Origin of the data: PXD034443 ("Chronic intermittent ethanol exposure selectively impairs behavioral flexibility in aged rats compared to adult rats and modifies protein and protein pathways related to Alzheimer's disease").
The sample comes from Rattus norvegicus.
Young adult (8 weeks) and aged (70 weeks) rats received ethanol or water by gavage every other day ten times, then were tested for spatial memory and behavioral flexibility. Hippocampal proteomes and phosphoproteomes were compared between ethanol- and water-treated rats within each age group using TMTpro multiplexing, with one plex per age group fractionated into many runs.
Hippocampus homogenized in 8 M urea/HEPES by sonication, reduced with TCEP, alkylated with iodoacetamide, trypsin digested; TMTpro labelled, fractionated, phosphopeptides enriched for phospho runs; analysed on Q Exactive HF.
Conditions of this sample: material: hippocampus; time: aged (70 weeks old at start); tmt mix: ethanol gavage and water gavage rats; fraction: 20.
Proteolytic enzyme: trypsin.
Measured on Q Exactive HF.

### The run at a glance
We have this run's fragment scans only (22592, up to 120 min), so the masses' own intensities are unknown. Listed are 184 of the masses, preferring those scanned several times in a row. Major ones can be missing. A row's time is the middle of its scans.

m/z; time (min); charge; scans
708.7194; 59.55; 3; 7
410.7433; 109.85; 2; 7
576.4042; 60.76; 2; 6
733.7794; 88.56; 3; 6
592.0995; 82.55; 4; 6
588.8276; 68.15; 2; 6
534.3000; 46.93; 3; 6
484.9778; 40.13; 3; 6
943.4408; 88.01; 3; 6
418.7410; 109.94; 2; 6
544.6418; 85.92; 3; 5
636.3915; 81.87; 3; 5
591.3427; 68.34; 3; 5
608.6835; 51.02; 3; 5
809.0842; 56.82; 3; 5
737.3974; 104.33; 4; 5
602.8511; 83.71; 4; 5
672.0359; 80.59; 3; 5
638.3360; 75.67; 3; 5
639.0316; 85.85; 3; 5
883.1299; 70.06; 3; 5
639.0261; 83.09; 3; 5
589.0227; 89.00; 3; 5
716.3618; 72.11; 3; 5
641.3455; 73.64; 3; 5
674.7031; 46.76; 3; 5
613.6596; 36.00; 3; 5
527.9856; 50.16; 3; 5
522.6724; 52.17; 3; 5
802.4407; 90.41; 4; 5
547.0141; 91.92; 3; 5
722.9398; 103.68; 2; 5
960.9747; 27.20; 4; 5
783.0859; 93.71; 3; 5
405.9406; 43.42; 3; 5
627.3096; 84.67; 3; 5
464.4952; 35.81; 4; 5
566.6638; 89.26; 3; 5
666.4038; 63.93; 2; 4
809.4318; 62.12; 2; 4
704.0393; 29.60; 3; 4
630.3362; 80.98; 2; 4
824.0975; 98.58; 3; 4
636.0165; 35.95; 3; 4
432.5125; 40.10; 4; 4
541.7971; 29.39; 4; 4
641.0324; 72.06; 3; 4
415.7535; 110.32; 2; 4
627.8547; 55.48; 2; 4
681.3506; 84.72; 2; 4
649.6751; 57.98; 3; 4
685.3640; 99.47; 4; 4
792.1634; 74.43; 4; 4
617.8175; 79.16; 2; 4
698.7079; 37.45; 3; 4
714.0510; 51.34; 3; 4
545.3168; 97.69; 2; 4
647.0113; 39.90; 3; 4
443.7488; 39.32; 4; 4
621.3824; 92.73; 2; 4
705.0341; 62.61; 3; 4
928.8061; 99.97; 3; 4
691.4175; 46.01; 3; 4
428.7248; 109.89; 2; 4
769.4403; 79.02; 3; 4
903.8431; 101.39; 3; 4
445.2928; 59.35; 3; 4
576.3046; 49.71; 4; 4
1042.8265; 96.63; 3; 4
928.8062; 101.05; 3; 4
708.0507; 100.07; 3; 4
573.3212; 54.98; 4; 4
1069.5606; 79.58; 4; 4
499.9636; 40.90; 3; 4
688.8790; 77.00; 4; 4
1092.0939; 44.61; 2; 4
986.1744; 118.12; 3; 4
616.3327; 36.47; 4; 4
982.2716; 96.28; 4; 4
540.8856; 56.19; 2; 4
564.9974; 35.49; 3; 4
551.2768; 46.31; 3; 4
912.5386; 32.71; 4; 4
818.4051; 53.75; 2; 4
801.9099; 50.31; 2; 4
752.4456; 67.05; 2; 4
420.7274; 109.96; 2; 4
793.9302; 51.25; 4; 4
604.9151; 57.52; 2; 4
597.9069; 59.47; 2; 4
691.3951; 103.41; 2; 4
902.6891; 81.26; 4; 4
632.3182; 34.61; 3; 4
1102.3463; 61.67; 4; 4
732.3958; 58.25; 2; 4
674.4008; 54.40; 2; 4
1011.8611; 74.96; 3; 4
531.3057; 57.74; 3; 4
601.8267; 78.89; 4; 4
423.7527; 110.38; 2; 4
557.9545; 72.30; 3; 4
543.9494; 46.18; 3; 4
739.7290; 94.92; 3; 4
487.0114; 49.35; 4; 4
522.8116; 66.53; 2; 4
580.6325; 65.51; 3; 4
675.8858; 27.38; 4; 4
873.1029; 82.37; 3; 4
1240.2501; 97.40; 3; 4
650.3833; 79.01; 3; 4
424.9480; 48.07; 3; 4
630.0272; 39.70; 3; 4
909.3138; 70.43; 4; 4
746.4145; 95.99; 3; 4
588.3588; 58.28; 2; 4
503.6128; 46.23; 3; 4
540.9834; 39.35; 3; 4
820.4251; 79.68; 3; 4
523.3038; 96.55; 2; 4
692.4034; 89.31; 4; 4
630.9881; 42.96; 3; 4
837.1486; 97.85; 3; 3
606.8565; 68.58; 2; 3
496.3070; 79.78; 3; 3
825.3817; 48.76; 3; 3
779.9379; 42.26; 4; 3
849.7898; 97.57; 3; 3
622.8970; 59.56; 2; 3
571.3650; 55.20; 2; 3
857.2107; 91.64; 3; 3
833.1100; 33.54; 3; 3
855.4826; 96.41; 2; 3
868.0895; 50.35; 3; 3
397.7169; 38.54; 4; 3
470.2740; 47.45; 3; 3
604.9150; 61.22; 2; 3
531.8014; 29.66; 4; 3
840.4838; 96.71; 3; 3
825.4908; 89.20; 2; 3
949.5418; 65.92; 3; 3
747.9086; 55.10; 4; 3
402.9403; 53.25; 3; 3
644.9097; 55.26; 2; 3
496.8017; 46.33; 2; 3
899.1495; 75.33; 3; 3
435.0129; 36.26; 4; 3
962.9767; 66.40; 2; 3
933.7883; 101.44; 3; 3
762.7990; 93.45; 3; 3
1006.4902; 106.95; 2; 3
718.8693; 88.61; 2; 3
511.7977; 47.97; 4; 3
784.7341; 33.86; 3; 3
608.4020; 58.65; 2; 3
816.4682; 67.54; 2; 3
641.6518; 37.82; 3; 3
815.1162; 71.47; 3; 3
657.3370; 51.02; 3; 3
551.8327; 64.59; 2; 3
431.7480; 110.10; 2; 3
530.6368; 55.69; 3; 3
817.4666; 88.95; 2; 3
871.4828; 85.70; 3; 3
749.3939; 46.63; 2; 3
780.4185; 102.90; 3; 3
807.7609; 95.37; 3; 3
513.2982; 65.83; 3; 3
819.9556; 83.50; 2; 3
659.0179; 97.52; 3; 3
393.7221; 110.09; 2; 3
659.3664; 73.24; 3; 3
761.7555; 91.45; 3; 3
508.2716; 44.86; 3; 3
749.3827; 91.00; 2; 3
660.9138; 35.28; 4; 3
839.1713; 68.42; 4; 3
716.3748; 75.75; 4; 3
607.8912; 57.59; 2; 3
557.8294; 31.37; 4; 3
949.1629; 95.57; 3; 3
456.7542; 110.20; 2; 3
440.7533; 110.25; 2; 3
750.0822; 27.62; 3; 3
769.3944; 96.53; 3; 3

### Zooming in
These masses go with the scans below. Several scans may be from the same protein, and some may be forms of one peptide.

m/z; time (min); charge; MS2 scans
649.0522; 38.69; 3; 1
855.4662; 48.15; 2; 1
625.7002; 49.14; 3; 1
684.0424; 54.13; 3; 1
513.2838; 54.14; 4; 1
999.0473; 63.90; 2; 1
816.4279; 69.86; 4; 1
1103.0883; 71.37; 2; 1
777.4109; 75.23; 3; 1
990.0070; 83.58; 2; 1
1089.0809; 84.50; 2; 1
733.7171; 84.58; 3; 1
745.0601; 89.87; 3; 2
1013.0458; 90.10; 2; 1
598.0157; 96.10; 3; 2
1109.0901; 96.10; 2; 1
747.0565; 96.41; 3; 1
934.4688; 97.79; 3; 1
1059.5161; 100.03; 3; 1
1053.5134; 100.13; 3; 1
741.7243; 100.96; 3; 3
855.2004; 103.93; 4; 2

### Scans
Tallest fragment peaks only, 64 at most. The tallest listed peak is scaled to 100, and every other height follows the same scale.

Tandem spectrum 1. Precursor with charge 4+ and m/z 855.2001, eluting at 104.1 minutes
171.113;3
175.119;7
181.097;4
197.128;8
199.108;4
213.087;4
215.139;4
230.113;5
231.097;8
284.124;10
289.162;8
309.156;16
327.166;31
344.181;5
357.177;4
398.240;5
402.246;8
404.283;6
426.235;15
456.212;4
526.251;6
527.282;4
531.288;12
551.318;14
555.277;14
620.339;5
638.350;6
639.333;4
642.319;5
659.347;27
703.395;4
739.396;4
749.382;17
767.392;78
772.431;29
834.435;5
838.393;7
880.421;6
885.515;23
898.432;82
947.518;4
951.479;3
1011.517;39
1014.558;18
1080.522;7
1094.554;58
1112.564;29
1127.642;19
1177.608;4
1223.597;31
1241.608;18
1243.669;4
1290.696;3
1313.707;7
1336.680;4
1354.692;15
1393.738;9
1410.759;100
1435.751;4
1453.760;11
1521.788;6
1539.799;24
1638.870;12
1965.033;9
Assignments:
175.12,y1 +R
289.16,y2 +N
402.25,y3 +L
531.29,y4 +E
659.35,y5 +Q
772.43,y6 +L
885.52,y7 +L
1014.56,y8 +E
1127.64,y9 +L
1313.71,y11 +AD
1410.76,y12 +P
1539.80,y13 +E
1638.87,y14 +V
1965.03,y17 +PTQ
404.28,b1 +(tmtpro)-V
551.32,b2 +M(ox)
638.35,b3 +S
767.39,b4 +E
898.43,b5 +M
1011.52,b6 +L
1112.56,b7 +T
1241.61,b8 +E
1354.69,b9 +L
1453.76,b10 +V
642.32,y5-NH3
1393.74,y12-NH3
1521.79,y13-H2O
620.34,b3-H2O
703.40,b4-CH4SO
749.38,b4-H2O
834.44,b5-CH4SO
880.42,b5-H2O
947.52,b6-CH4SO
1094.55,b7-H2O
1177.61,b8-CH4SO
1223.60,b8-H2O
1290.70,b9-CH4SO
1336.68,b9-H2O
1435.75,b10-H2O
739.40,a4
171.11,internal-PT-CO
181.10,internal-PT-H2O
197.13,internal-VP
199.11,internal-PT
213.09,internal-TE-H2O
215.14,internal-LT
230.11,internal-TQ
231.10,internal-TE
284.12,internal-PAD
309.16,internal-PTQ-H2O
327.17,internal-PTQ
344.18,internal-LTE
357.18,internal-QVE
426.24,internal-VPTQ
526.25,internal-PADLE
555.28,internal-PTQVE
639.33,internal-PADLEL
ID: (tmtpro)-VM(ox)SEMLTELVPTQVEPADLELLQELNR, 99%

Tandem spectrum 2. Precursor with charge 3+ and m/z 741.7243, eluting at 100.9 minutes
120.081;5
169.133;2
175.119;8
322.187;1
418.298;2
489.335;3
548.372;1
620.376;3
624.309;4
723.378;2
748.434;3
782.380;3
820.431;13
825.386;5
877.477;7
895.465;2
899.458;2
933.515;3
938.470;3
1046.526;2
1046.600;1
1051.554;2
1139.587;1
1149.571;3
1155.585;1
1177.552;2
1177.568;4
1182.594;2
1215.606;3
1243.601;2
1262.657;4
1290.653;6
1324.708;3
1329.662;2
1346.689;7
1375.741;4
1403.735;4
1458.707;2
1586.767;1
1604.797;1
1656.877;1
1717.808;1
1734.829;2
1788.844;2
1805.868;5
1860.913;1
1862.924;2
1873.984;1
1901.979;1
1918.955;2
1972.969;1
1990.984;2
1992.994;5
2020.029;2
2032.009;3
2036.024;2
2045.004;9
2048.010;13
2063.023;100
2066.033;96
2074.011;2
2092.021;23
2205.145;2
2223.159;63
Assignments:
175.12,y1 +R
322.19,y2 +F
624.31,y6
723.38,y7 +V
820.43,y8 +P
933.52,y9 +L
1046.60,y10 +I
1324.71,y12 +FM
1734.83,y15 +MQE(na)
1805.87,y16 +A
418.30,b1 +(tmtpro)-L
489.34,b2 +A
620.38,b3 +M
748.43,b4 +Q
899.46,b5 +E(na)
1046.53,b6 +F
1177.57,b7 +M
1290.65,b8 +I
1403.74,b9 +L
1656.88,b12 +PVG
1901.98,b15 +ASS
1458.71,y13-NH3
1586.77,y14-NH3
1717.81,y15-NH3
1788.84,y16-NH3
2032.01,b16-NH3
1149.57,a7
1262.66,a8
1375.74,a9
1873.98,a15
2223.16,precursor
120.08,imm F
ID: (tmtpro)-LAMQEFMILPVGASSFR + a sodium ion in place of a proton (+21.982 Da) (site open), 90%

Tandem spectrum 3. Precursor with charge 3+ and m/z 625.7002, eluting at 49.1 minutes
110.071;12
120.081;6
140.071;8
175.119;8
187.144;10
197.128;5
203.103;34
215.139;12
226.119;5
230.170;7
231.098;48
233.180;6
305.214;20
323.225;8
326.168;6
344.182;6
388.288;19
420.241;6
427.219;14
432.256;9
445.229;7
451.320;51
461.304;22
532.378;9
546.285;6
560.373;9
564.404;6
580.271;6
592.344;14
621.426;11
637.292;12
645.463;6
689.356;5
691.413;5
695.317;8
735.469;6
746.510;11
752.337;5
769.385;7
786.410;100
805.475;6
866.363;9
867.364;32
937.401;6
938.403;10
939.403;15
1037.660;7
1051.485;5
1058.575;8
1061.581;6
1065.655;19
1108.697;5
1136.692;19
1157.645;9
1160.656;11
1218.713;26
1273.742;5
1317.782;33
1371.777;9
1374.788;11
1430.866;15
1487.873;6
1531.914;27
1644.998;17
Assignments:
175.12,y1 +R
432.26,y4 +SGL
689.36,y6 +QE
786.41,y7 +P
1218.71,y8 +K(tmtpro)
1317.78,y9 +V
1430.87,y10 +I
1531.91,y11 +T
1645.00,y12 +I
231.10,b2 +TE
344.18,b3 +I
445.23,b4 +T
769.39,y7-NH3
326.17,b3-H2O
427.22,b4-H2O
203.10,a2
187.14,internal-IT-CO
197.13,internal-IT-H2O
215.14,internal-IT
226.12,internal-PQ
532.38,internal-VK(tmtpro)
645.46,internal-IVK(tmtpro)
746.51,internal-TIVK(tmtpro)
305.21,whole tag
ID: TEITIVK(tmtpro)PQESGLR, 99%

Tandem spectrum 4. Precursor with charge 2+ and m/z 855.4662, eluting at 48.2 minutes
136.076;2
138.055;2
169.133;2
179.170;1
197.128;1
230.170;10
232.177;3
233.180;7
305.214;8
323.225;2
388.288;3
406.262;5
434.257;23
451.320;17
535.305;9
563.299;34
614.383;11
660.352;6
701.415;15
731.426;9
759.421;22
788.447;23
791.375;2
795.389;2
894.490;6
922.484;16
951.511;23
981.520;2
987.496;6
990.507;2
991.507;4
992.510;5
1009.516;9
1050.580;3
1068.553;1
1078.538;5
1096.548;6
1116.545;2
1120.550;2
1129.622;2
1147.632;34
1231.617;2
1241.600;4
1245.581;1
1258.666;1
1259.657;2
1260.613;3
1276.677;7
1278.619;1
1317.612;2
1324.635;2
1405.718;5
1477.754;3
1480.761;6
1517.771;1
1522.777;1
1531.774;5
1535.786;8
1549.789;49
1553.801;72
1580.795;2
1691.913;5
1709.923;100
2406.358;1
Assignments:
451.32,y1 +K(tmtpro)
614.38,y2 +Y
701.42,y3 +S
788.45,y4 +S
951.51,y5 +Y
1050.58,y6 +V
1147.63,y7 +P
1276.68,y8 +E
434.26,b1 +(tmtpro)-E
563.30,b2 +E
660.35,b3 +P
759.42,b4 +V
922.48,b5 +Y
1009.52,b6 +S
1096.55,b7 +S
1129.62,y7-H2O
1258.67,y8-H2O
1259.66,y8-NH3
991.51,b6-H2O
1078.54,b7-H2O
1241.60,b8-H2O
406.26,a1
535.31,a2
731.43,a4
894.49,a5
981.52,a6
1068.55,a7
1709.92,precursor
169.13,internal-PV-CO
197.13,internal-PV
136.08,imm Y
305.21,whole tag
ID: (tmtpro)-EEPVYSSYK(tmtpro), 99%

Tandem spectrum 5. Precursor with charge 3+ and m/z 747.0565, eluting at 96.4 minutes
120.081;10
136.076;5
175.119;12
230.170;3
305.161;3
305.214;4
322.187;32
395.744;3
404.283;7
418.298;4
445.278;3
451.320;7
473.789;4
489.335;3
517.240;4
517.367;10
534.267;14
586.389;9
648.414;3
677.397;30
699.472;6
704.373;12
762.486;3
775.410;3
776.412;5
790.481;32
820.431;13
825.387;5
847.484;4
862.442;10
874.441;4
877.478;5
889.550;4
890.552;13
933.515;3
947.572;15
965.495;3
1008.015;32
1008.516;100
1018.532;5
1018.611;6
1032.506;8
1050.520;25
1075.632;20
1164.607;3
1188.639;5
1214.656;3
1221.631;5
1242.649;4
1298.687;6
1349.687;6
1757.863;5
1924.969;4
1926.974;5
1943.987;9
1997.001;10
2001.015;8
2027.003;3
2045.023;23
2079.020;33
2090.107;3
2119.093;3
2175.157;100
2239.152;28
Assignments:
175.12,y1 +R
322.19,y2 +F
820.43,y8
933.52,y9 +L
418.30,b1 +(tmtpro)-L
489.34,b2 +A
305.16,y2-NH3
1757.86,y16-CH4SO
1242.65,b8-CH4SO
2239.15,precursor
120.08,imm F
305.21,whole tag
ID: (tmtpro)-LAM(ox)QEFMILPVGASSFR, carrying a sodium ion in place of a proton (+21.982 Da) at an undetermined site, 25%; alternatively (tmtpro)-LAMQEFM(ox)ILPVGASSFR with a sodium ion in place of a proton (+21.982 Da) (unlocalised), 15%
These differ only in where the modification sits.

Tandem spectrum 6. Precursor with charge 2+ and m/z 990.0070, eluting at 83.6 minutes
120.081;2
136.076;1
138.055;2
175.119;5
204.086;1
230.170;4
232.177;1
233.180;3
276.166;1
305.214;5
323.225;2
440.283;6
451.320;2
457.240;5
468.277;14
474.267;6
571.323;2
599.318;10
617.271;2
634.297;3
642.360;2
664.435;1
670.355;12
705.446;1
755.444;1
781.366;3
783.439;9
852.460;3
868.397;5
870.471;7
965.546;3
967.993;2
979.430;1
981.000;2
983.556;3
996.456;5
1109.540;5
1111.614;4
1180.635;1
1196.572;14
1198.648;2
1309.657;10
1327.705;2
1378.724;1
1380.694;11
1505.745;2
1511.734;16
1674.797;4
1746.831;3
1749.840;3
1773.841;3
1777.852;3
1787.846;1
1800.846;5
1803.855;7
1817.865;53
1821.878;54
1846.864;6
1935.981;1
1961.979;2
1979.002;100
Assignments:
175.12,y1 +R
276.17,y2 +T
474.27,y4 +PT
634.30,y5 +C(cam)
781.37,y6 +F
868.40,y7 +S
996.46,y8 +Q
1109.54,y9 +L
1196.57,y10 +S
1309.66,y11 +L
1380.69,y12 +A
1511.73,y13 +M
468.28,b1 +(tmtpro)-Y
599.32,b2 +M
670.36,b3 +A
783.44,b4 +L
870.47,b5 +S
983.56,b6 +L
1111.61,b7 +Q
1198.65,b8 +S
1505.75,b10 +FC(cam)
457.24,y4-NH3
617.27,y5-NH3
979.43,y8-NH3
852.46,b5-H2O
965.55,b6-H2O
1180.64,b8-H2O
1327.71,b9-H2O
440.28,a1
571.32,a2
642.36,a3
755.44,a4
981.00,precursor-H2O++
1979.00,precursor
120.08,imm F
136.08,imm Y
305.21,whole tag
ID: (tmtpro)-YMALSLQSFC(cam)PTTR, 99%

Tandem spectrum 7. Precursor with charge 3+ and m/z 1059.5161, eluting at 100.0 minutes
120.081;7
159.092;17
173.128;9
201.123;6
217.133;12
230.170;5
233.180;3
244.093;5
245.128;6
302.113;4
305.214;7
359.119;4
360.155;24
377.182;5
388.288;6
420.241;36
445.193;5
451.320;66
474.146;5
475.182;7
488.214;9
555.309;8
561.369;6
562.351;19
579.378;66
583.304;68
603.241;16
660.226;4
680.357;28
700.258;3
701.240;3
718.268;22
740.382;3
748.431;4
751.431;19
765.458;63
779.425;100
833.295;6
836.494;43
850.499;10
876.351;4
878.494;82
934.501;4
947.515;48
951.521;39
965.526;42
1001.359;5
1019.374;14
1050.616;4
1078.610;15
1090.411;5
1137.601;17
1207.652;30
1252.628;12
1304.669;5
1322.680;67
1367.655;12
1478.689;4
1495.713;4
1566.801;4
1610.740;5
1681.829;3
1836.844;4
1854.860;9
Assignments:
451.32,y1 +K(tmtpro)
579.38,y2 +Q
765.46,y3 +W
836.49,y4 +A
951.52,y5 +D
1137.60,y6 +W
1252.63,y7 +D
1367.66,y8 +D
1495.71,y9 +Q
1610.74,y10 +D
1854.86,y12 +PF
420.24,b1 +(tmtpro)-D
583.30,b2 +Y
680.36,b3 +P
779.43,b4 +V
878.49,b5 +V
965.53,b6 +S
1078.61,b7 +I
1207.65,b8 +E
1322.68,b9 +D
1566.80,b11 +PF
1681.83,b12 +D
561.37,y2-H2O
562.35,y2-NH3
748.43,y3-NH3
934.50,y5-NH3
1478.69,y9-NH3
1836.84,y12-H2O
947.52,b6-H2O
1304.67,b9-H2O
555.31,a2
751.43,a4
850.50,a5
1050.62,a7
173.13,internal-SI-CO
201.12,internal-SI
217.13,internal-PF-CO
244.09,internal-DQ
245.13,internal-PF
302.11,internal-DW
359.12,internal-DQD
360.16,internal-DPF
445.19,internal-SIED
474.15,internal-DQDD
475.18,internal-DPFD
488.21,internal-PFDQ
603.24,internal-PFDQD
718.27,internal-PFDQDD
120.08,imm F
159.09,imm W
305.21,whole tag
ID: (tmtpro)-DYPVVSIEDPFDQDDWDAWQK(tmtpro), 99%

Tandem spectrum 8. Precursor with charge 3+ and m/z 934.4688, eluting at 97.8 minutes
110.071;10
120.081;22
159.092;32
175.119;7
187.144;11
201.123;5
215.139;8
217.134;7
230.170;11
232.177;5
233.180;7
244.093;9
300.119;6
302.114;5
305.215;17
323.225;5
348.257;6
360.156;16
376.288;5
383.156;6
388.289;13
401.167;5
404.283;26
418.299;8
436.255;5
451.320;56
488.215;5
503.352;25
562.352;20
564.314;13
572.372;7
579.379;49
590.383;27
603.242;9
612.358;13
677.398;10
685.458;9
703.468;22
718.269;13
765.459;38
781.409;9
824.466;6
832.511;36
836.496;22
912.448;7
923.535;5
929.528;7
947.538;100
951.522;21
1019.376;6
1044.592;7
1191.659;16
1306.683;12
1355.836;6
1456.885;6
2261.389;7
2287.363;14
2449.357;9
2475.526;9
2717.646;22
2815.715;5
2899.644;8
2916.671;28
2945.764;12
Relative to scan 7, the neutral mass is about 375.14 Da lighter. Recurring here: scan 7's y1, y2, y3, y4 and y5. Shifted by that mass: scan 7's b4 to 404.28 (b1 here), b5 to 503.35 (b2 here), b6 to 590.38 (b3 here), b7 to 703.47 (b4 here), b8 to 832.51 (b5 here).
Assignments:
451.32,y1 +K(tmtpro)
579.38,y2 +Q
765.46,y3 +W
836.50,y4 +A
951.52,y5 +D
404.28,b1 +(tmtpro)-V
503.35,b2 +V
590.38,b3 +S
703.47,b4 +I
832.51,b5 +E
947.54,b6 +D
1044.59,b7 +P
1191.66,b8 +F
1306.68,b9 +D
562.35,y2-NH3
572.37,b3-H2O
685.46,b4-H2O
929.53,b6-H2O
376.29,a1
201.12,internal-SI
244.09,internal-DQ
302.11,internal-DW
360.16,internal-DPF
488.22,internal-PFDQ
603.24,internal-PFDQD
718.27,internal-PFDQDD
120.08,imm F
159.09,imm W
305.22,whole tag
ID: (tmtpro)-VVSIEDPFDQDDWDAWQK(tmtpro), 99%

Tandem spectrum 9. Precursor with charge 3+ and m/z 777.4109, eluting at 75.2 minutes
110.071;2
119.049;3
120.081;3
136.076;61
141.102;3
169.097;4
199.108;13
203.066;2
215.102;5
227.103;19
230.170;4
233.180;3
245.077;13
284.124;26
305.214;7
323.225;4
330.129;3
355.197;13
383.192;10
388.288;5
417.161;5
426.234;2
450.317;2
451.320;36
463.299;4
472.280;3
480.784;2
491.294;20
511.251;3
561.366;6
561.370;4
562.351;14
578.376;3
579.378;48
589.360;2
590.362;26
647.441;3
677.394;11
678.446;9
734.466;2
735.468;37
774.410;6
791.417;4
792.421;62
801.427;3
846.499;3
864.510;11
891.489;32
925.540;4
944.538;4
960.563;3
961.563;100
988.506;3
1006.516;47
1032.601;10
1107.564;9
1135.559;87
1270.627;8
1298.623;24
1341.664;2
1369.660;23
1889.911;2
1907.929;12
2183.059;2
Assignments:
451.32,y1 +K(tmtpro)
579.38,y2 +Q
678.45,y3 +V
735.47,y4 +G
864.51,y5 +E
961.56,y6 +P
1032.60,y7 +A
491.29,b1 +(tmtpro)-W
590.36,b2 +V
677.39,b3 +S
792.42,b4 +D
891.49,b5 +V
1006.52,b6 +D
1135.56,b7 +E
1298.62,b8 +Y
1369.66,b9 +A
561.37,y2-H2O
562.35,y2-NH3
846.50,y5-H2O
944.54,y6-NH3
472.28,y6-H2O++
774.41,b4-H2O
988.51,b6-H2O
463.30,a1
1107.56,a7
1270.63,a8
1341.66,a9
141.10,internal-AP-CO
169.10,internal-AP
199.11,internal-PE-CO
203.07,internal-SD
215.10,internal-DV
227.10,internal-PE
245.08,internal-DE
284.12,internal-PEG
330.13,internal-DVD
383.19,internal-PEGV
417.16,internal-SDVD
511.25,internal-PEGVQ
136.08,imm Y
305.21,whole tag
ID: (tmtpro)-WVSDVDEYAPEGVQK(tmtpro), 99%

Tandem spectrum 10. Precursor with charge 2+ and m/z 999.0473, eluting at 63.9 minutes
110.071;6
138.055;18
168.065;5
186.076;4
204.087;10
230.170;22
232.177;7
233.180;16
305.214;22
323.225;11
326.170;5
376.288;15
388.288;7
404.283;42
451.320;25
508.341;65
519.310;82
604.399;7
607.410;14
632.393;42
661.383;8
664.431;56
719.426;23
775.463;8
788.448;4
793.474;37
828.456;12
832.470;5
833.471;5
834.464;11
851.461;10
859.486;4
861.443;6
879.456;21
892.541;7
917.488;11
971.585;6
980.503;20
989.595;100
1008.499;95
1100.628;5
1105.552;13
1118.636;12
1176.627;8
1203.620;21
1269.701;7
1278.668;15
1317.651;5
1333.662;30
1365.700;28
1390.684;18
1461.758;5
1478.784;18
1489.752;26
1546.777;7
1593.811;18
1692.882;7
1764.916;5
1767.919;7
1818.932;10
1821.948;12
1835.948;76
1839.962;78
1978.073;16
Assignments:
451.32,y1 +K(tmtpro)
508.34,y2 +G
607.41,y3 +V
664.43,y4 +G
793.47,y5 +E
892.54,y6 +V
989.60,y7 +P
1118.64,y8 +E
1278.67,y9 +C(cam)
1365.70,y10 +S
1478.78,y11 +I
1593.81,y12 +D
404.28,b1 +(tmtpro)-V
519.31,b2 +D
632.39,b3 +I
719.43,b4 +S
879.46,b5 +C(cam)
1008.50,b6 +E
1105.55,b7 +P
1333.66,b9 +VE
1390.68,b10 +G
1489.75,b11 +V
1546.78,b12 +G
775.46,y5-H2O
971.59,y7-H2O
1100.63,y8-H2O
1461.76,y11-NH3
861.44,b5-H2O
376.29,a1
604.40,a3
851.46,a5
980.50,a6
326.17,internal-EPV
305.21,whole tag
ID: (tmtpro)-VDISC(cam)EPVEGVGK(tmtpro), 99%

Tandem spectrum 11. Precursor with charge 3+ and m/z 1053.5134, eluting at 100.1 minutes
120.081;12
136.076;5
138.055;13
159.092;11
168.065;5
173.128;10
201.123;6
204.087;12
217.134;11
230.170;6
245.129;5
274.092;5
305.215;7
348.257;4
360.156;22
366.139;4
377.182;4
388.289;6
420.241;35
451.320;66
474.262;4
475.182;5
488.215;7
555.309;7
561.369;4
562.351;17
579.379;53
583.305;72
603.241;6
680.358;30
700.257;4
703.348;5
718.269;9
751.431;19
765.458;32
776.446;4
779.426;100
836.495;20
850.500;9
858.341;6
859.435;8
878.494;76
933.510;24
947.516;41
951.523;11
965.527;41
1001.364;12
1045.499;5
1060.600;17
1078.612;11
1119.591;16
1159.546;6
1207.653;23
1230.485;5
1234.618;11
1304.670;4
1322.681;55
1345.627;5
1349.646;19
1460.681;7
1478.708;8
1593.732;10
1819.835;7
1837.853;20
Against scan 7, this peptide measures about 18.01 Da lighter. Recurring here: that scan's b6, b7, b8, b9, y1, y2, y3 and y4. Moved by the same mass: scan 7's y5 to 933.51, y6 to 1119.59, y7 to 1234.62, y8 to 1349.65.
Assignments:
451.32,y1 +K(tmtpro)
579.38,y2 +Q
765.46,y3 +W
836.50,y4 +A
933.51,y5 +D(-h2o)
1119.59,y6 +W
1234.62,y7 +D
1349.65,y8 +D
420.24,b1 +(tmtpro)-D
583.31,b2 +Y
680.36,b3 +P
779.43,b4 +V
878.49,b5 +V
965.53,b6 +S
1078.61,b7 +I
1207.65,b8 +E
1322.68,b9 +D
561.37,y2-H2O
562.35,y2-NH3
1460.68,y9-NH3
1819.84,y12-NH3
947.52,b6-H2O
1060.60,b7-H2O
1304.67,b9-H2O
555.31,a2
751.43,a4
850.50,a5
173.13,internal-SI-CO
201.12,internal-SI
217.13,internal-PF-CO
245.13,internal-PF
360.16,internal-DPF
475.18,internal-DPFD
488.22,internal-PFDQ
603.24,internal-PFDQD
718.27,internal-PFDQDD
120.08,imm F
136.08,imm Y
159.09,imm W
305.22,whole tag
ID: (tmtpro)-DYPVVSIEDPFDQDDWD(-h2o)AWQK(tmtpro), 85%

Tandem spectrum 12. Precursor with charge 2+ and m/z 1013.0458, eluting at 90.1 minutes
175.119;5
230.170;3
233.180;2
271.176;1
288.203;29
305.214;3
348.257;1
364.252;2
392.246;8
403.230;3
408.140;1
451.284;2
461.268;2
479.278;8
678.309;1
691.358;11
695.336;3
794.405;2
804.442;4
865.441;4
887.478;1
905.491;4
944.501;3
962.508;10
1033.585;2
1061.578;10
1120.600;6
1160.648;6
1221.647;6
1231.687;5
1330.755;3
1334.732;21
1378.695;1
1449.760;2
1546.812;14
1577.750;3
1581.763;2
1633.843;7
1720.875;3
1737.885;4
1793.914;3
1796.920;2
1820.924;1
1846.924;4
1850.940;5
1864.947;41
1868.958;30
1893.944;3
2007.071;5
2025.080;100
Assignments:
175.12,y1 +R
288.20,y2 +L
403.23,y3 +D
695.34,y5 +YE
794.41,y6 +V
865.44,y7 +A
1120.60,y10 +GVV
1221.65,y11 +T
1334.73,y12 +L
1449.76,y13 +D
1546.81,y14 +P
1633.84,y15 +S
392.25,b1 +(tmtpro)-S
479.28,b2 +S
691.36,b4 +PD
804.44,b5 +L
905.49,b6 +T
962.51,b7 +G
1061.58,b8 +V
1160.65,b9 +V
1231.69,b10 +A
1330.76,b11 +V
1737.89,b14 +YED
271.18,y2-NH3
678.31,y5-NH3
461.27,b2-H2O
887.48,b6-H2O
944.50,b7-H2O
364.25,a1
451.28,a2
1033.59,a8
2025.08,precursor
408.14,internal-YED
305.21,whole tag
ID: (tmtpro)-SSPDLTGVVAVYEDLR, 99%

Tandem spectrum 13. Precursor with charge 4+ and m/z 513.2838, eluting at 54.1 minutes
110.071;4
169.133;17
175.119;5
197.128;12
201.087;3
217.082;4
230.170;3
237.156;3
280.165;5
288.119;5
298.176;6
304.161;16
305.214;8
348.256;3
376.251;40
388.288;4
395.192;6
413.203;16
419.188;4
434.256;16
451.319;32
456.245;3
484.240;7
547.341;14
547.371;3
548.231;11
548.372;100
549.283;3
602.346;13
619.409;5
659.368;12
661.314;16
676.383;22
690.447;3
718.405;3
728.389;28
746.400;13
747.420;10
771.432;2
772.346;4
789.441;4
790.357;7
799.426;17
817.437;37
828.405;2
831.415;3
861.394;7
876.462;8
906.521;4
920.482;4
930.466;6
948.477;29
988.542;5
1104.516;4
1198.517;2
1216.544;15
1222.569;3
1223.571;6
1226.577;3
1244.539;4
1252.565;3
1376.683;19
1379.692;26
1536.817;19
Assignments:
451.32,y1 +K(tmtpro)
548.37,y2 +P
619.41,y3 +A
690.45,y4 +A
906.52,y6 +TD
376.25,b1 +(tmtpro)-A
602.35,b3 +PE
659.37,b4 +G
746.40,b5 +S
817.44,b6 +A
948.48,b7 +M
728.39,b5-H2O
799.43,b6-H2O
930.47,b7-H2O
348.26,a1
718.41,a5
789.44,a6
920.48,a7
169.13,internal-PV-CO
197.13,internal-PV
217.08,internal-TD
280.17,internal-PVT-H2O
288.12,internal-TDA
298.18,internal-PVT
413.20,internal-PVTD
484.24,internal-PVTDA
305.21,whole tag
ID: (tmtpro)-APEGSAMPVTDAAPK(tmtpro), 99%

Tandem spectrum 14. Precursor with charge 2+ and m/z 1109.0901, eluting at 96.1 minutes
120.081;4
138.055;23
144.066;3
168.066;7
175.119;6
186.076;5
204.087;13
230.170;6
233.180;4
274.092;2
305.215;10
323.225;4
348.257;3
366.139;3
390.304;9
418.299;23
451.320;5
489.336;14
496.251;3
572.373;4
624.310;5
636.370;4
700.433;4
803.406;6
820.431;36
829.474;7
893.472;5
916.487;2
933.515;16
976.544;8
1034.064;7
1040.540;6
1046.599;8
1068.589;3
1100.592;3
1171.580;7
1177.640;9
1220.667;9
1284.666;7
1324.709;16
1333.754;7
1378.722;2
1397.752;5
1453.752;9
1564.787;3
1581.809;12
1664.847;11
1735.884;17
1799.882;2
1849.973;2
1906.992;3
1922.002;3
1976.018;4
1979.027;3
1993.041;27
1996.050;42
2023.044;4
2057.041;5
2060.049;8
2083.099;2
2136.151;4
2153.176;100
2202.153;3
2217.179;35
Relative to scan 2, the neutral mass is about 5.99 Da lighter. Recurring here: scan 2's b1, b2, y1, y6, y8, y9, y10 and y12. Moved by the same mass: scan 2's b5 to 893.47, b6 to 1040.54, b7 to 1171.58, b8 to 1284.67, b9 to 1397.75.
Assignments:
175.12,y1 +R
496.25,y4 +SSF
624.31,y6 +GA
820.43,y8 +PV
933.52,y9 +L
1046.60,y10 +I
1177.64,y11 +M
1324.71,y12 +F
1453.75,y13 +E
1581.81,y14 +Q
1799.88,y16 +AM(ox)
418.30,b1 +(tmtpro)-L
489.34,b2 +A
636.37,b3 +M(ox)
893.47,b5 +QE
1040.54,b6 +F
1171.58,b7 +M
1284.67,b8 +I
1397.75,b9 +L
803.41,y8-NH3
916.49,y9-NH3
1564.79,y14-NH3
1664.85,y15-CH4SO
1735.88,y16-CH4SO
572.37,b3-CH4SO
700.43,b4-CH4SO
829.47,b5-CH4SO
976.54,b6-CH4SO
1220.67,b8-CH4SO
1333.75,b9-CH4SO
390.30,a1
2217.18,precursor
120.08,imm F
305.22,whole tag
ID: (tmtpro)-LAM(ox)QEFMILPVGASSFR, 99%

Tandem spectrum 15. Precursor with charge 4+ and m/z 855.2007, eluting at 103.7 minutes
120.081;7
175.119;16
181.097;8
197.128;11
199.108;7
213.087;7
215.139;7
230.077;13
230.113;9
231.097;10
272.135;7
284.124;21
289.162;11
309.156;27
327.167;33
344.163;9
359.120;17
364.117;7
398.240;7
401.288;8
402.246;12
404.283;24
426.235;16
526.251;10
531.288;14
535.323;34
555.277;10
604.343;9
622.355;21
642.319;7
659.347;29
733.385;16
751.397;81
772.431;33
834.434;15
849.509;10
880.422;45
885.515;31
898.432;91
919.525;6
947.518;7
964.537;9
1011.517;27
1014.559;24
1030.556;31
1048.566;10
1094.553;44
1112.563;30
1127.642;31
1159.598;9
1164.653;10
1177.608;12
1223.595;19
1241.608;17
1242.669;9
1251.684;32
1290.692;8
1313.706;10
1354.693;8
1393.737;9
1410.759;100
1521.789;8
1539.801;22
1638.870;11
Same precursor as scan 1 and at about the same time. A modification may sit on another residue here, which would move the fragments between the two sites. The peaks in common include that scan's y6, y7, y8, y9, y11, y12, y13 and y14.
Assignments:
175.12,y1 +R
289.16,y2 +N
402.25,y3 +L
531.29,y4 +E
659.35,y5 +Q
772.43,y6 +L
885.52,y7 +L
1014.56,y8 +E
1127.64,y9 +L
1242.67,y10 +D
1313.71,y11 +A
1410.76,y12 +P
1539.80,y13 +E
1638.87,y14 +V
404.28,b1 +(tmtpro)-V
535.32,b2 +M
622.36,b3 +S
751.40,b4 +E
898.43,b5 +M(ox)
1011.52,b6 +L
1112.56,b7 +T
1241.61,b8 +E
1354.69,b9 +L
272.14,y2-NH3
642.32,y5-NH3
1393.74,y12-NH3
1521.79,y13-H2O
1251.68,y22-H2O++
604.34,b3-H2O
733.39,b4-H2O
834.43,b5-CH4SO
880.42,b5-H2O
947.52,b6-CH4SO
1048.57,b7-CH4SO
1094.55,b7-H2O
1177.61,b8-CH4SO
1223.60,b8-H2O
1290.69,b9-CH4SO
181.10,internal-PT-H2O
197.13,internal-VP
199.11,internal-PT
213.09,internal-TE-H2O
215.14,internal-LT
230.11,internal-TQ
231.10,internal-TE
284.12,internal-PAD
309.16,internal-PTQ-H2O
327.17,internal-PTQ
364.12,internal-SEM(ox)
426.24,internal-VPTQ
526.25,internal-PADLE
555.28,internal-PTQVE
ID: (tmtpro)-VMSEM(ox)LTELVPTQVEPADLELLQELNR, 99%

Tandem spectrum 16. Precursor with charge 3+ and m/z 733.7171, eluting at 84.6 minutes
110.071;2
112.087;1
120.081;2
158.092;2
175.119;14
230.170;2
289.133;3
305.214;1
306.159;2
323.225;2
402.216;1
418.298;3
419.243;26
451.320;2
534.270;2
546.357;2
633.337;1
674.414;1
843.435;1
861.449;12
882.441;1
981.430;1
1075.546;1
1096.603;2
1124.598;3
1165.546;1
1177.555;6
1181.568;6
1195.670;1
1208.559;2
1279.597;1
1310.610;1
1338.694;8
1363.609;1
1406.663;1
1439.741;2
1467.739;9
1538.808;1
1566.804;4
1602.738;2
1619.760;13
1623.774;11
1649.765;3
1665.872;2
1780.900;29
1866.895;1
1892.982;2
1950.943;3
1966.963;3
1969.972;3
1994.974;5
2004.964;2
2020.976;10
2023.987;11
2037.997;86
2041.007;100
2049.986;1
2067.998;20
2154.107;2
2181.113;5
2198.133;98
Assignments: none
ID: unassigned

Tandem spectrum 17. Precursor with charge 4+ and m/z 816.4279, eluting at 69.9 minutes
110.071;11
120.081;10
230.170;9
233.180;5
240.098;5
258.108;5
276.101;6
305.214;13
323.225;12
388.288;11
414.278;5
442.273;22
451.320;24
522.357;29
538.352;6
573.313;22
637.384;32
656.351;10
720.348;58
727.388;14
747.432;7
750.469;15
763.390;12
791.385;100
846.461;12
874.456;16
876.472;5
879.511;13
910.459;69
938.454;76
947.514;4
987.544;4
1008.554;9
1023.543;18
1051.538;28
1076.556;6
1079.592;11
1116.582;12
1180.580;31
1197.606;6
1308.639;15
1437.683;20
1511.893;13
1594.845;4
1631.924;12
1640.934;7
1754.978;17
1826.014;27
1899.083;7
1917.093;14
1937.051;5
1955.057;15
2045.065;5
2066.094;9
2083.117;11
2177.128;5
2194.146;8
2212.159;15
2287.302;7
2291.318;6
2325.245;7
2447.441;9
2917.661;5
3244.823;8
Assignments:
451.32,y1 +K(tmtpro)
522.36,y2 +A
637.38,y3 +D
750.47,y4 +I
879.51,y5 +E
1008.55,y6 +E
1079.59,y7 +A
1511.89,y8 +K(tmtpro)
1640.93,y9 +E
1754.98,y10 +N
1826.01,y11 +A
1955.06,y12 +E
2083.12,y13 +Q
2212.16,y14 +E
2325.25,y15 +I
442.27,b1 +(tmtpro)-H
573.31,b2 +M
720.35,b3 +M(ox)
791.39,b4 +A
938.45,b5 +F
1051.54,b6 +I
1180.58,b7 +E
1308.64,b8 +Q
1437.68,b9 +E
1937.05,y12-H2O
2066.09,y13-NH3
2194.15,y14-H2O
656.35,b3-CH4SO
727.39,b4-CH4SO
874.46,b5-CH4SO
987.54,b6-CH4SO
1116.58,b7-CH4SO
414.28,a1
763.39,a4
910.46,a5
1023.54,a6
240.10,internal-EQ-H2O
258.11,internal-EQ
747.43,internal-ANEK(tmtpro)
110.07,imm H
120.08,imm F
305.21,whole tag
ID: (tmtpro)-HMM(ox)AFIEQEANEK(tmtpro)AEEIDAK(tmtpro), 95%; alternatively (tmtpro)-HM(ox)MAFIEQEANEK(tmtpro)AEEIDAK(tmtpro), 5%
These differ only in where the modification sits.

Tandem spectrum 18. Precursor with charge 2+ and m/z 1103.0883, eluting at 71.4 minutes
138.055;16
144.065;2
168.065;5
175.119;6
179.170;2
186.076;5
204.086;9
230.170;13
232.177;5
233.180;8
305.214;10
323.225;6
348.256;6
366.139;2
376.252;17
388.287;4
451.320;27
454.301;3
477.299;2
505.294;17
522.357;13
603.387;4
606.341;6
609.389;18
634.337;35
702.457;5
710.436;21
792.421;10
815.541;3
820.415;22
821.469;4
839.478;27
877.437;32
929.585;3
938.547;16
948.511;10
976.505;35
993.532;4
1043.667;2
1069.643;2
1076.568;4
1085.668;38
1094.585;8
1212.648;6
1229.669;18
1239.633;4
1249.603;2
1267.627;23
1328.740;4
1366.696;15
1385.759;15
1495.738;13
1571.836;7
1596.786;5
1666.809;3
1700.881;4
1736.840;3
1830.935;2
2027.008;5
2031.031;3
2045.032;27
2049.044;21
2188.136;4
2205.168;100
Assignments:
451.32,y1 +K(tmtpro)
522.36,y2 +A
609.39,y3 +S
710.44,y4 +T
839.48,y5 +E
938.55,y6 +V
1229.67,y8 +QY
1328.74,y9 +V
1385.76,y10 +G
1571.84,y11 +W
1700.88,y12 +E
376.25,b1 +(tmtpro)-A
505.29,b2 +E
634.34,b3 +E
820.42,b4 +W
877.44,b5 +G
976.51,b6 +V
1267.63,b8 +QY
1366.70,b9 +V
1495.74,b10 +E
1596.79,b11 +T
821.47,y5-H2O
1212.65,y8-NH3
1736.84,b13-H2O
348.26,a1
477.30,a2
606.34,a3
792.42,a4
948.51,a6
1239.63,a8
2205.17,precursor
305.21,whole tag
ID: (tmtpro)-AEEWGVQYVETSAK(tmtpro), 99%

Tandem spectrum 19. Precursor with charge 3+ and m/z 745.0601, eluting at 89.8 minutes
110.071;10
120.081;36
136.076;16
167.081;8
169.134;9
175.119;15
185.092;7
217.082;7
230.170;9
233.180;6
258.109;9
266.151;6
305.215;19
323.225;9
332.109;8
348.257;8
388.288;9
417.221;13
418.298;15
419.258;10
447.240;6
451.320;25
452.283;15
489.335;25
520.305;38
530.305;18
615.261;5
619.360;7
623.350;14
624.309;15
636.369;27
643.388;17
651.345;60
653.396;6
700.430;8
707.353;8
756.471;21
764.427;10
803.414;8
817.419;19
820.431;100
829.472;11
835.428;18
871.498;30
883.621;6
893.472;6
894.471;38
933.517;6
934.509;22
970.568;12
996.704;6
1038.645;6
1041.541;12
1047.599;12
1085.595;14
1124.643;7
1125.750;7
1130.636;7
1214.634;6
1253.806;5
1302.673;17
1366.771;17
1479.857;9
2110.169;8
Against scan 14, the neutral mass is about 15.99 Da heavier. Shared peaks include scan 14's b1, b2, b3, b5, y1, y6, y8 and y9.
Assignments:
175.12,y1 +R
624.31,y6
820.43,y8 +PV
933.52,y9 +L
418.30,b1 +(tmtpro)-L
489.34,b2 +A
636.37,b3 +M(ox)
764.43,b4 +Q
893.47,b5 +E
700.43,b4-CH4SO
829.47,b5-CH4SO
120.08,imm F
305.22,whole tag
ID: (tmtpro)-LAM(ox)QEFM(ox)ILPVGASSFR, 99%

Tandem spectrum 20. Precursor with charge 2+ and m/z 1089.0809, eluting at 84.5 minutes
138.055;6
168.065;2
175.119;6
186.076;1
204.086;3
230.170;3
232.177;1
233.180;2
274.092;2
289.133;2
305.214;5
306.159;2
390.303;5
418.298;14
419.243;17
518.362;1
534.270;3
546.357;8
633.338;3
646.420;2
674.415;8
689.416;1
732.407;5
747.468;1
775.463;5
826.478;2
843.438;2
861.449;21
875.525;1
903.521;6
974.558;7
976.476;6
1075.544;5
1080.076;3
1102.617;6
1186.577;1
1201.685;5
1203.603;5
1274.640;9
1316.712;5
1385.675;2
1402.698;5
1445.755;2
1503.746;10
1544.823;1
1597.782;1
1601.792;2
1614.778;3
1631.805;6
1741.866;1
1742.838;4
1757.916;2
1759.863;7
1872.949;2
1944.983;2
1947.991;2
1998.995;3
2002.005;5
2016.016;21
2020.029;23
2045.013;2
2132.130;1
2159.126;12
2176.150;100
Assignments:
175.12,y1 +R
306.16,y2 +M
419.24,y3 +I
534.27,y4 +D
633.34,y5 +V
732.41,y6 +V
861.45,y7 +E
976.48,y8 +D
1075.54,y9 +V
1203.60,y10 +Q
1274.64,y11 +A
1402.70,y12 +Q
1503.75,y13 +T
1631.81,y14 +Q
1759.86,y15 +Q
418.30,b1 +(tmtpro)-L
546.36,b2 +Q
674.42,b3 +Q
775.46,b4 +T
903.52,b5 +Q
974.56,b6 +A
1102.62,b7 +Q
1201.69,b8 +V
1316.71,b9 +D
1445.76,b10 +E
1544.82,b11 +V
289.13,y2-NH3
843.44,y7-H2O
1186.58,y10-NH3
1385.68,y12-NH3
1614.78,y14-NH3
1742.84,y15-NH3
390.30,a1
518.36,a2
646.42,a3
747.47,a4
875.53,a5
1080.08,precursor-H2O++
305.21,whole tag
ID: (tmtpro)-LQQTQAQVDEVVDIMR, 99%

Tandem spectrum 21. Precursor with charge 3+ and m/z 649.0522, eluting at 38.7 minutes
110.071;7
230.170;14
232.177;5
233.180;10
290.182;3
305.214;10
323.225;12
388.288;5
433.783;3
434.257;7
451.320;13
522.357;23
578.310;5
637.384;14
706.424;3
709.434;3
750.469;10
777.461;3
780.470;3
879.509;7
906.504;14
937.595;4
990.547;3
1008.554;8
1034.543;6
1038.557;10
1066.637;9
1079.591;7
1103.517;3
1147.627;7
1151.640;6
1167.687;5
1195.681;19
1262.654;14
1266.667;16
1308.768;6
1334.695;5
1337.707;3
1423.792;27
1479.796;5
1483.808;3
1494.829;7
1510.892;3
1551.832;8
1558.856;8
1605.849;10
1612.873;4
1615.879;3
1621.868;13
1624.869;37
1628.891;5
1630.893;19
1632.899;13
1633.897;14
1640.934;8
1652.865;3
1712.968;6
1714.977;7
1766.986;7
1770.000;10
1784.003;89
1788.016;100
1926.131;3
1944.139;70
Relative to scan 17, this peptide measures about 1317.55 Da lighter. Shared peaks include that scan's y1, y2, y3, y4, y5, y6 and y7.
Assignments:
451.32,y1 +K(tmtpro)
522.36,y2 +A
637.38,y3 +D
750.47,y4 +I
879.51,y5 +E
1008.55,y6 +E
1079.59,y7 +A
434.26,b1 +(tmtpro)-E
433.78,b2++ +K(tmtpro)
937.60,b3 +A
1066.64,b4 +E
1195.68,b5 +E
1308.77,b6 +I
1423.79,b7 +D
1494.83,b8 +A
990.55,y6-H2O
1167.69,a5
305.21,whole tag
ID: (tmtpro)-EK(tmtpro)AEEIDAK(tmtpro), 99%

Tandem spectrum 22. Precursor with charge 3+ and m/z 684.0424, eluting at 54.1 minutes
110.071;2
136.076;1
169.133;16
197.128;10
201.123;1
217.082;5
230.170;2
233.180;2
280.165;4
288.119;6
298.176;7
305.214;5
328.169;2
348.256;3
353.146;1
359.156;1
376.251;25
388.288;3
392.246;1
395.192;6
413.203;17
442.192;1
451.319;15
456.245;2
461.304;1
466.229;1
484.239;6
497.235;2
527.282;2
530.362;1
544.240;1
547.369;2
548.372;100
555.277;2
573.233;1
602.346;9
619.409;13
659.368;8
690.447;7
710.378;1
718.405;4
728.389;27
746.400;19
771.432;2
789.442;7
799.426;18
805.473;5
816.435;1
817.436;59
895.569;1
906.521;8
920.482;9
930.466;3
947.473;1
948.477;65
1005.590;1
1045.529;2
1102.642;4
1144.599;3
The same neutral mass as scan 13, in a different charge state and at about the same time. The peaks in common include that scan's b5, b6, b7, y1, y2, y3, y4 and y6.
Assignments:
451.32,y1 +K(tmtpro)
548.37,y2 +P
619.41,y3 +A
690.45,y4 +A
805.47,y5 +D
906.52,y6 +T
1005.59,y7 +V
1102.64,y8 +P
376.25,b1 +(tmtpro)-A
602.35,b3 +PE
659.37,b4 +G
746.40,b5 +S
817.44,b6 +A
948.48,b7 +M
1045.53,b8 +P
1144.60,b9 +V
530.36,y2-H2O
728.39,b5-H2O
799.43,b6-H2O
930.47,b7-H2O
348.26,a1
718.41,a5
789.44,a6
920.48,a7
169.13,internal-PV-CO
197.13,internal-PV
201.12,internal-VT
217.08,internal-TD
280.17,internal-PVT-H2O
288.12,internal-TDA
298.18,internal-PVT
328.17,internal-MPV
359.16,internal-TDAA
413.20,internal-PVTD
442.19,internal-PEGSA
484.24,internal-PVTDA
555.28,internal-PVTDAA
573.23,internal-PEGSAM
305.21,whole tag
ID: (tmtpro)-APEGSAMPVTDAAPK(tmtpro), 99%

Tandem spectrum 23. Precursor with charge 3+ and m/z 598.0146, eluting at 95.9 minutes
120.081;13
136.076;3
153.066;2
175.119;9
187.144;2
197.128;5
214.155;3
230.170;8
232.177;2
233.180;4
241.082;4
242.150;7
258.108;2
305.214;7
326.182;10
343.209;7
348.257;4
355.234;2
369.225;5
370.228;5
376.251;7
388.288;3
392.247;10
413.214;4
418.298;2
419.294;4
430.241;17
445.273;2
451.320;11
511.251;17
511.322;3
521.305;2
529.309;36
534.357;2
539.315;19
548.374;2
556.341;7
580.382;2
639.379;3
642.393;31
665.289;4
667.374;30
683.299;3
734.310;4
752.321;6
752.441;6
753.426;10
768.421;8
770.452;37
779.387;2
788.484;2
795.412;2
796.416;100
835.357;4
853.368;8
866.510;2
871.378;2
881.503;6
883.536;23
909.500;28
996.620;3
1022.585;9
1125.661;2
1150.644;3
Assignments:
175.12,y1 +R
343.21,y3 +PA
430.24,y4 +S
529.31,y5 +V
642.39,y6 +I
770.45,y7 +Q
883.54,y8 +L
996.62,y9 +I
1125.66,y10 +E
392.25,b1 +(tmtpro)-S
539.32,b2 +F
667.37,b3 +Q
796.42,b4 +E
909.50,b5 +I
1022.59,b6 +L
1150.64,b7 +Q
326.18,y3-NH3
413.21,y4-NH3
752.44,y7-H2O
753.43,y7-NH3
866.51,y8-NH3
521.31,b2-H2O
779.39,b4-NH3
511.32,a2
639.38,a3
768.42,a4
881.50,a5
214.16,internal-LQ-CO
242.15,internal-LQ
258.11,internal-QE
355.23,internal-ILQ
120.08,imm F
305.21,whole tag
ID: (tmtpro)-SFQEILQIVSPAR, 99%

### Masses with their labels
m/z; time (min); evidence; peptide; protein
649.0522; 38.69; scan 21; (tmtpro)-EK(tmtpro)AEEIDAK(tmtpro); Atp6v1e1
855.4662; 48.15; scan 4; (tmtpro)-EEPVYSSYK(tmtpro); Ano10
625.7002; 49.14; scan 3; TEITIVK(tmtpro)PQESGLR; Septin9
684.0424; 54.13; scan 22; (tmtpro)-APEGSAMPVTDAAPK(tmtpro); Septin9
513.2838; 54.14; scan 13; (tmtpro)-APEGSAMPVTDAAPK(tmtpro); Septin9
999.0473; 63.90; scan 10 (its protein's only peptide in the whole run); (tmtpro)-VDISC(cam)EPVEGVGK(tmtpro); Tp53bp1 (rests on one peptide)
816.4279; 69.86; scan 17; (tmtpro)-HMM(ox)AFIEQEANEK(tmtpro)AEEIDAK(tmtpro) (site uncertain); Atp6v1e1
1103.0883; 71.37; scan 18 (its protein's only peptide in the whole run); (tmtpro)-AEEWGVQYVETSAK(tmtpro); Ralb (rests on one peptide)
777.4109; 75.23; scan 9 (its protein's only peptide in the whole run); (tmtpro)-WVSDVDEYAPEGVQK(tmtpro); Rab15 (rests on one peptide)
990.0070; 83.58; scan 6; (tmtpro)-YMALSLQSFC(cam)PTTR; Ampd2
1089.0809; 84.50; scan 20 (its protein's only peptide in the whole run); (tmtpro)-LQQTQAQVDEVVDIMR; Vamp2 (rests on one peptide)
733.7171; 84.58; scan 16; not assigned; -
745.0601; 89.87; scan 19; (tmtpro)-LAM(ox)QEFM(ox)ILPVGASSFR; Eno1
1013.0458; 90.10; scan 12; (tmtpro)-SSPDLTGVVAVYEDLR; Tom1
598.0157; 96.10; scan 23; (tmtpro)-SFQEILQIVSPAR; Mon2
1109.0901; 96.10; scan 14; (tmtpro)-LAM(ox)QEFMILPVGASSFR; Eno1
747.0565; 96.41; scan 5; (tmtpro)-LAM(ox)QEFMILPVGASSFR plus a sodium ion in place of a proton (+21.982 Da), site not determined (only a guess); Eno1, if the peptide is right
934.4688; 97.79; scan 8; (tmtpro)-VVSIEDPFDQDDWDAWQK(tmtpro); Eno1
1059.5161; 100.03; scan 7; (tmtpro)-DYPVVSIEDPFDQDDWDAWQK(tmtpro); Eno1
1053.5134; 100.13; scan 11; (tmtpro)-DYPVVSIEDPFDQDDWD(-h2o)AWQK(tmtpro); Eno1
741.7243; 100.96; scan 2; (tmtpro)-LAMQEFMILPVGASSFR, carrying a sodium ion in place of a proton (+21.982 Da) at an undetermined site; Eno1
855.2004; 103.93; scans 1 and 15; (tmtpro)-VM(ox)SEMLTELVPTQVEPADLELLQELNR; Tom1

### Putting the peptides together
- Scans 1, 12 and 15: 2 peptides of Target of myb1 homolog (Chicken), isoform CRA_a (Tom1, A6JY95). These scans cover residues 130-145 and 233-259 of its 500 residues.
- Scans 2, 7, 8, 11, 14 and 19: 3 peptides of Alpha-enolase (Eno1, P04764). These scans cover residues 163-179 and 286-306 of its 434 residues. Scan 5 may belong here too.
- Scans 3, 13 and 22: 2 peptides of Septin-9 (Septin9, A6HL12). These scans cover residues 144-157 and 166-180 of its 576 residues.
- Scans 17 and 21: 2 peptides of V-type proton ATPase subunit E 1 (Atp6v1e1, Q6PCU2). These scans cover residues 14-33 of its 226 residues.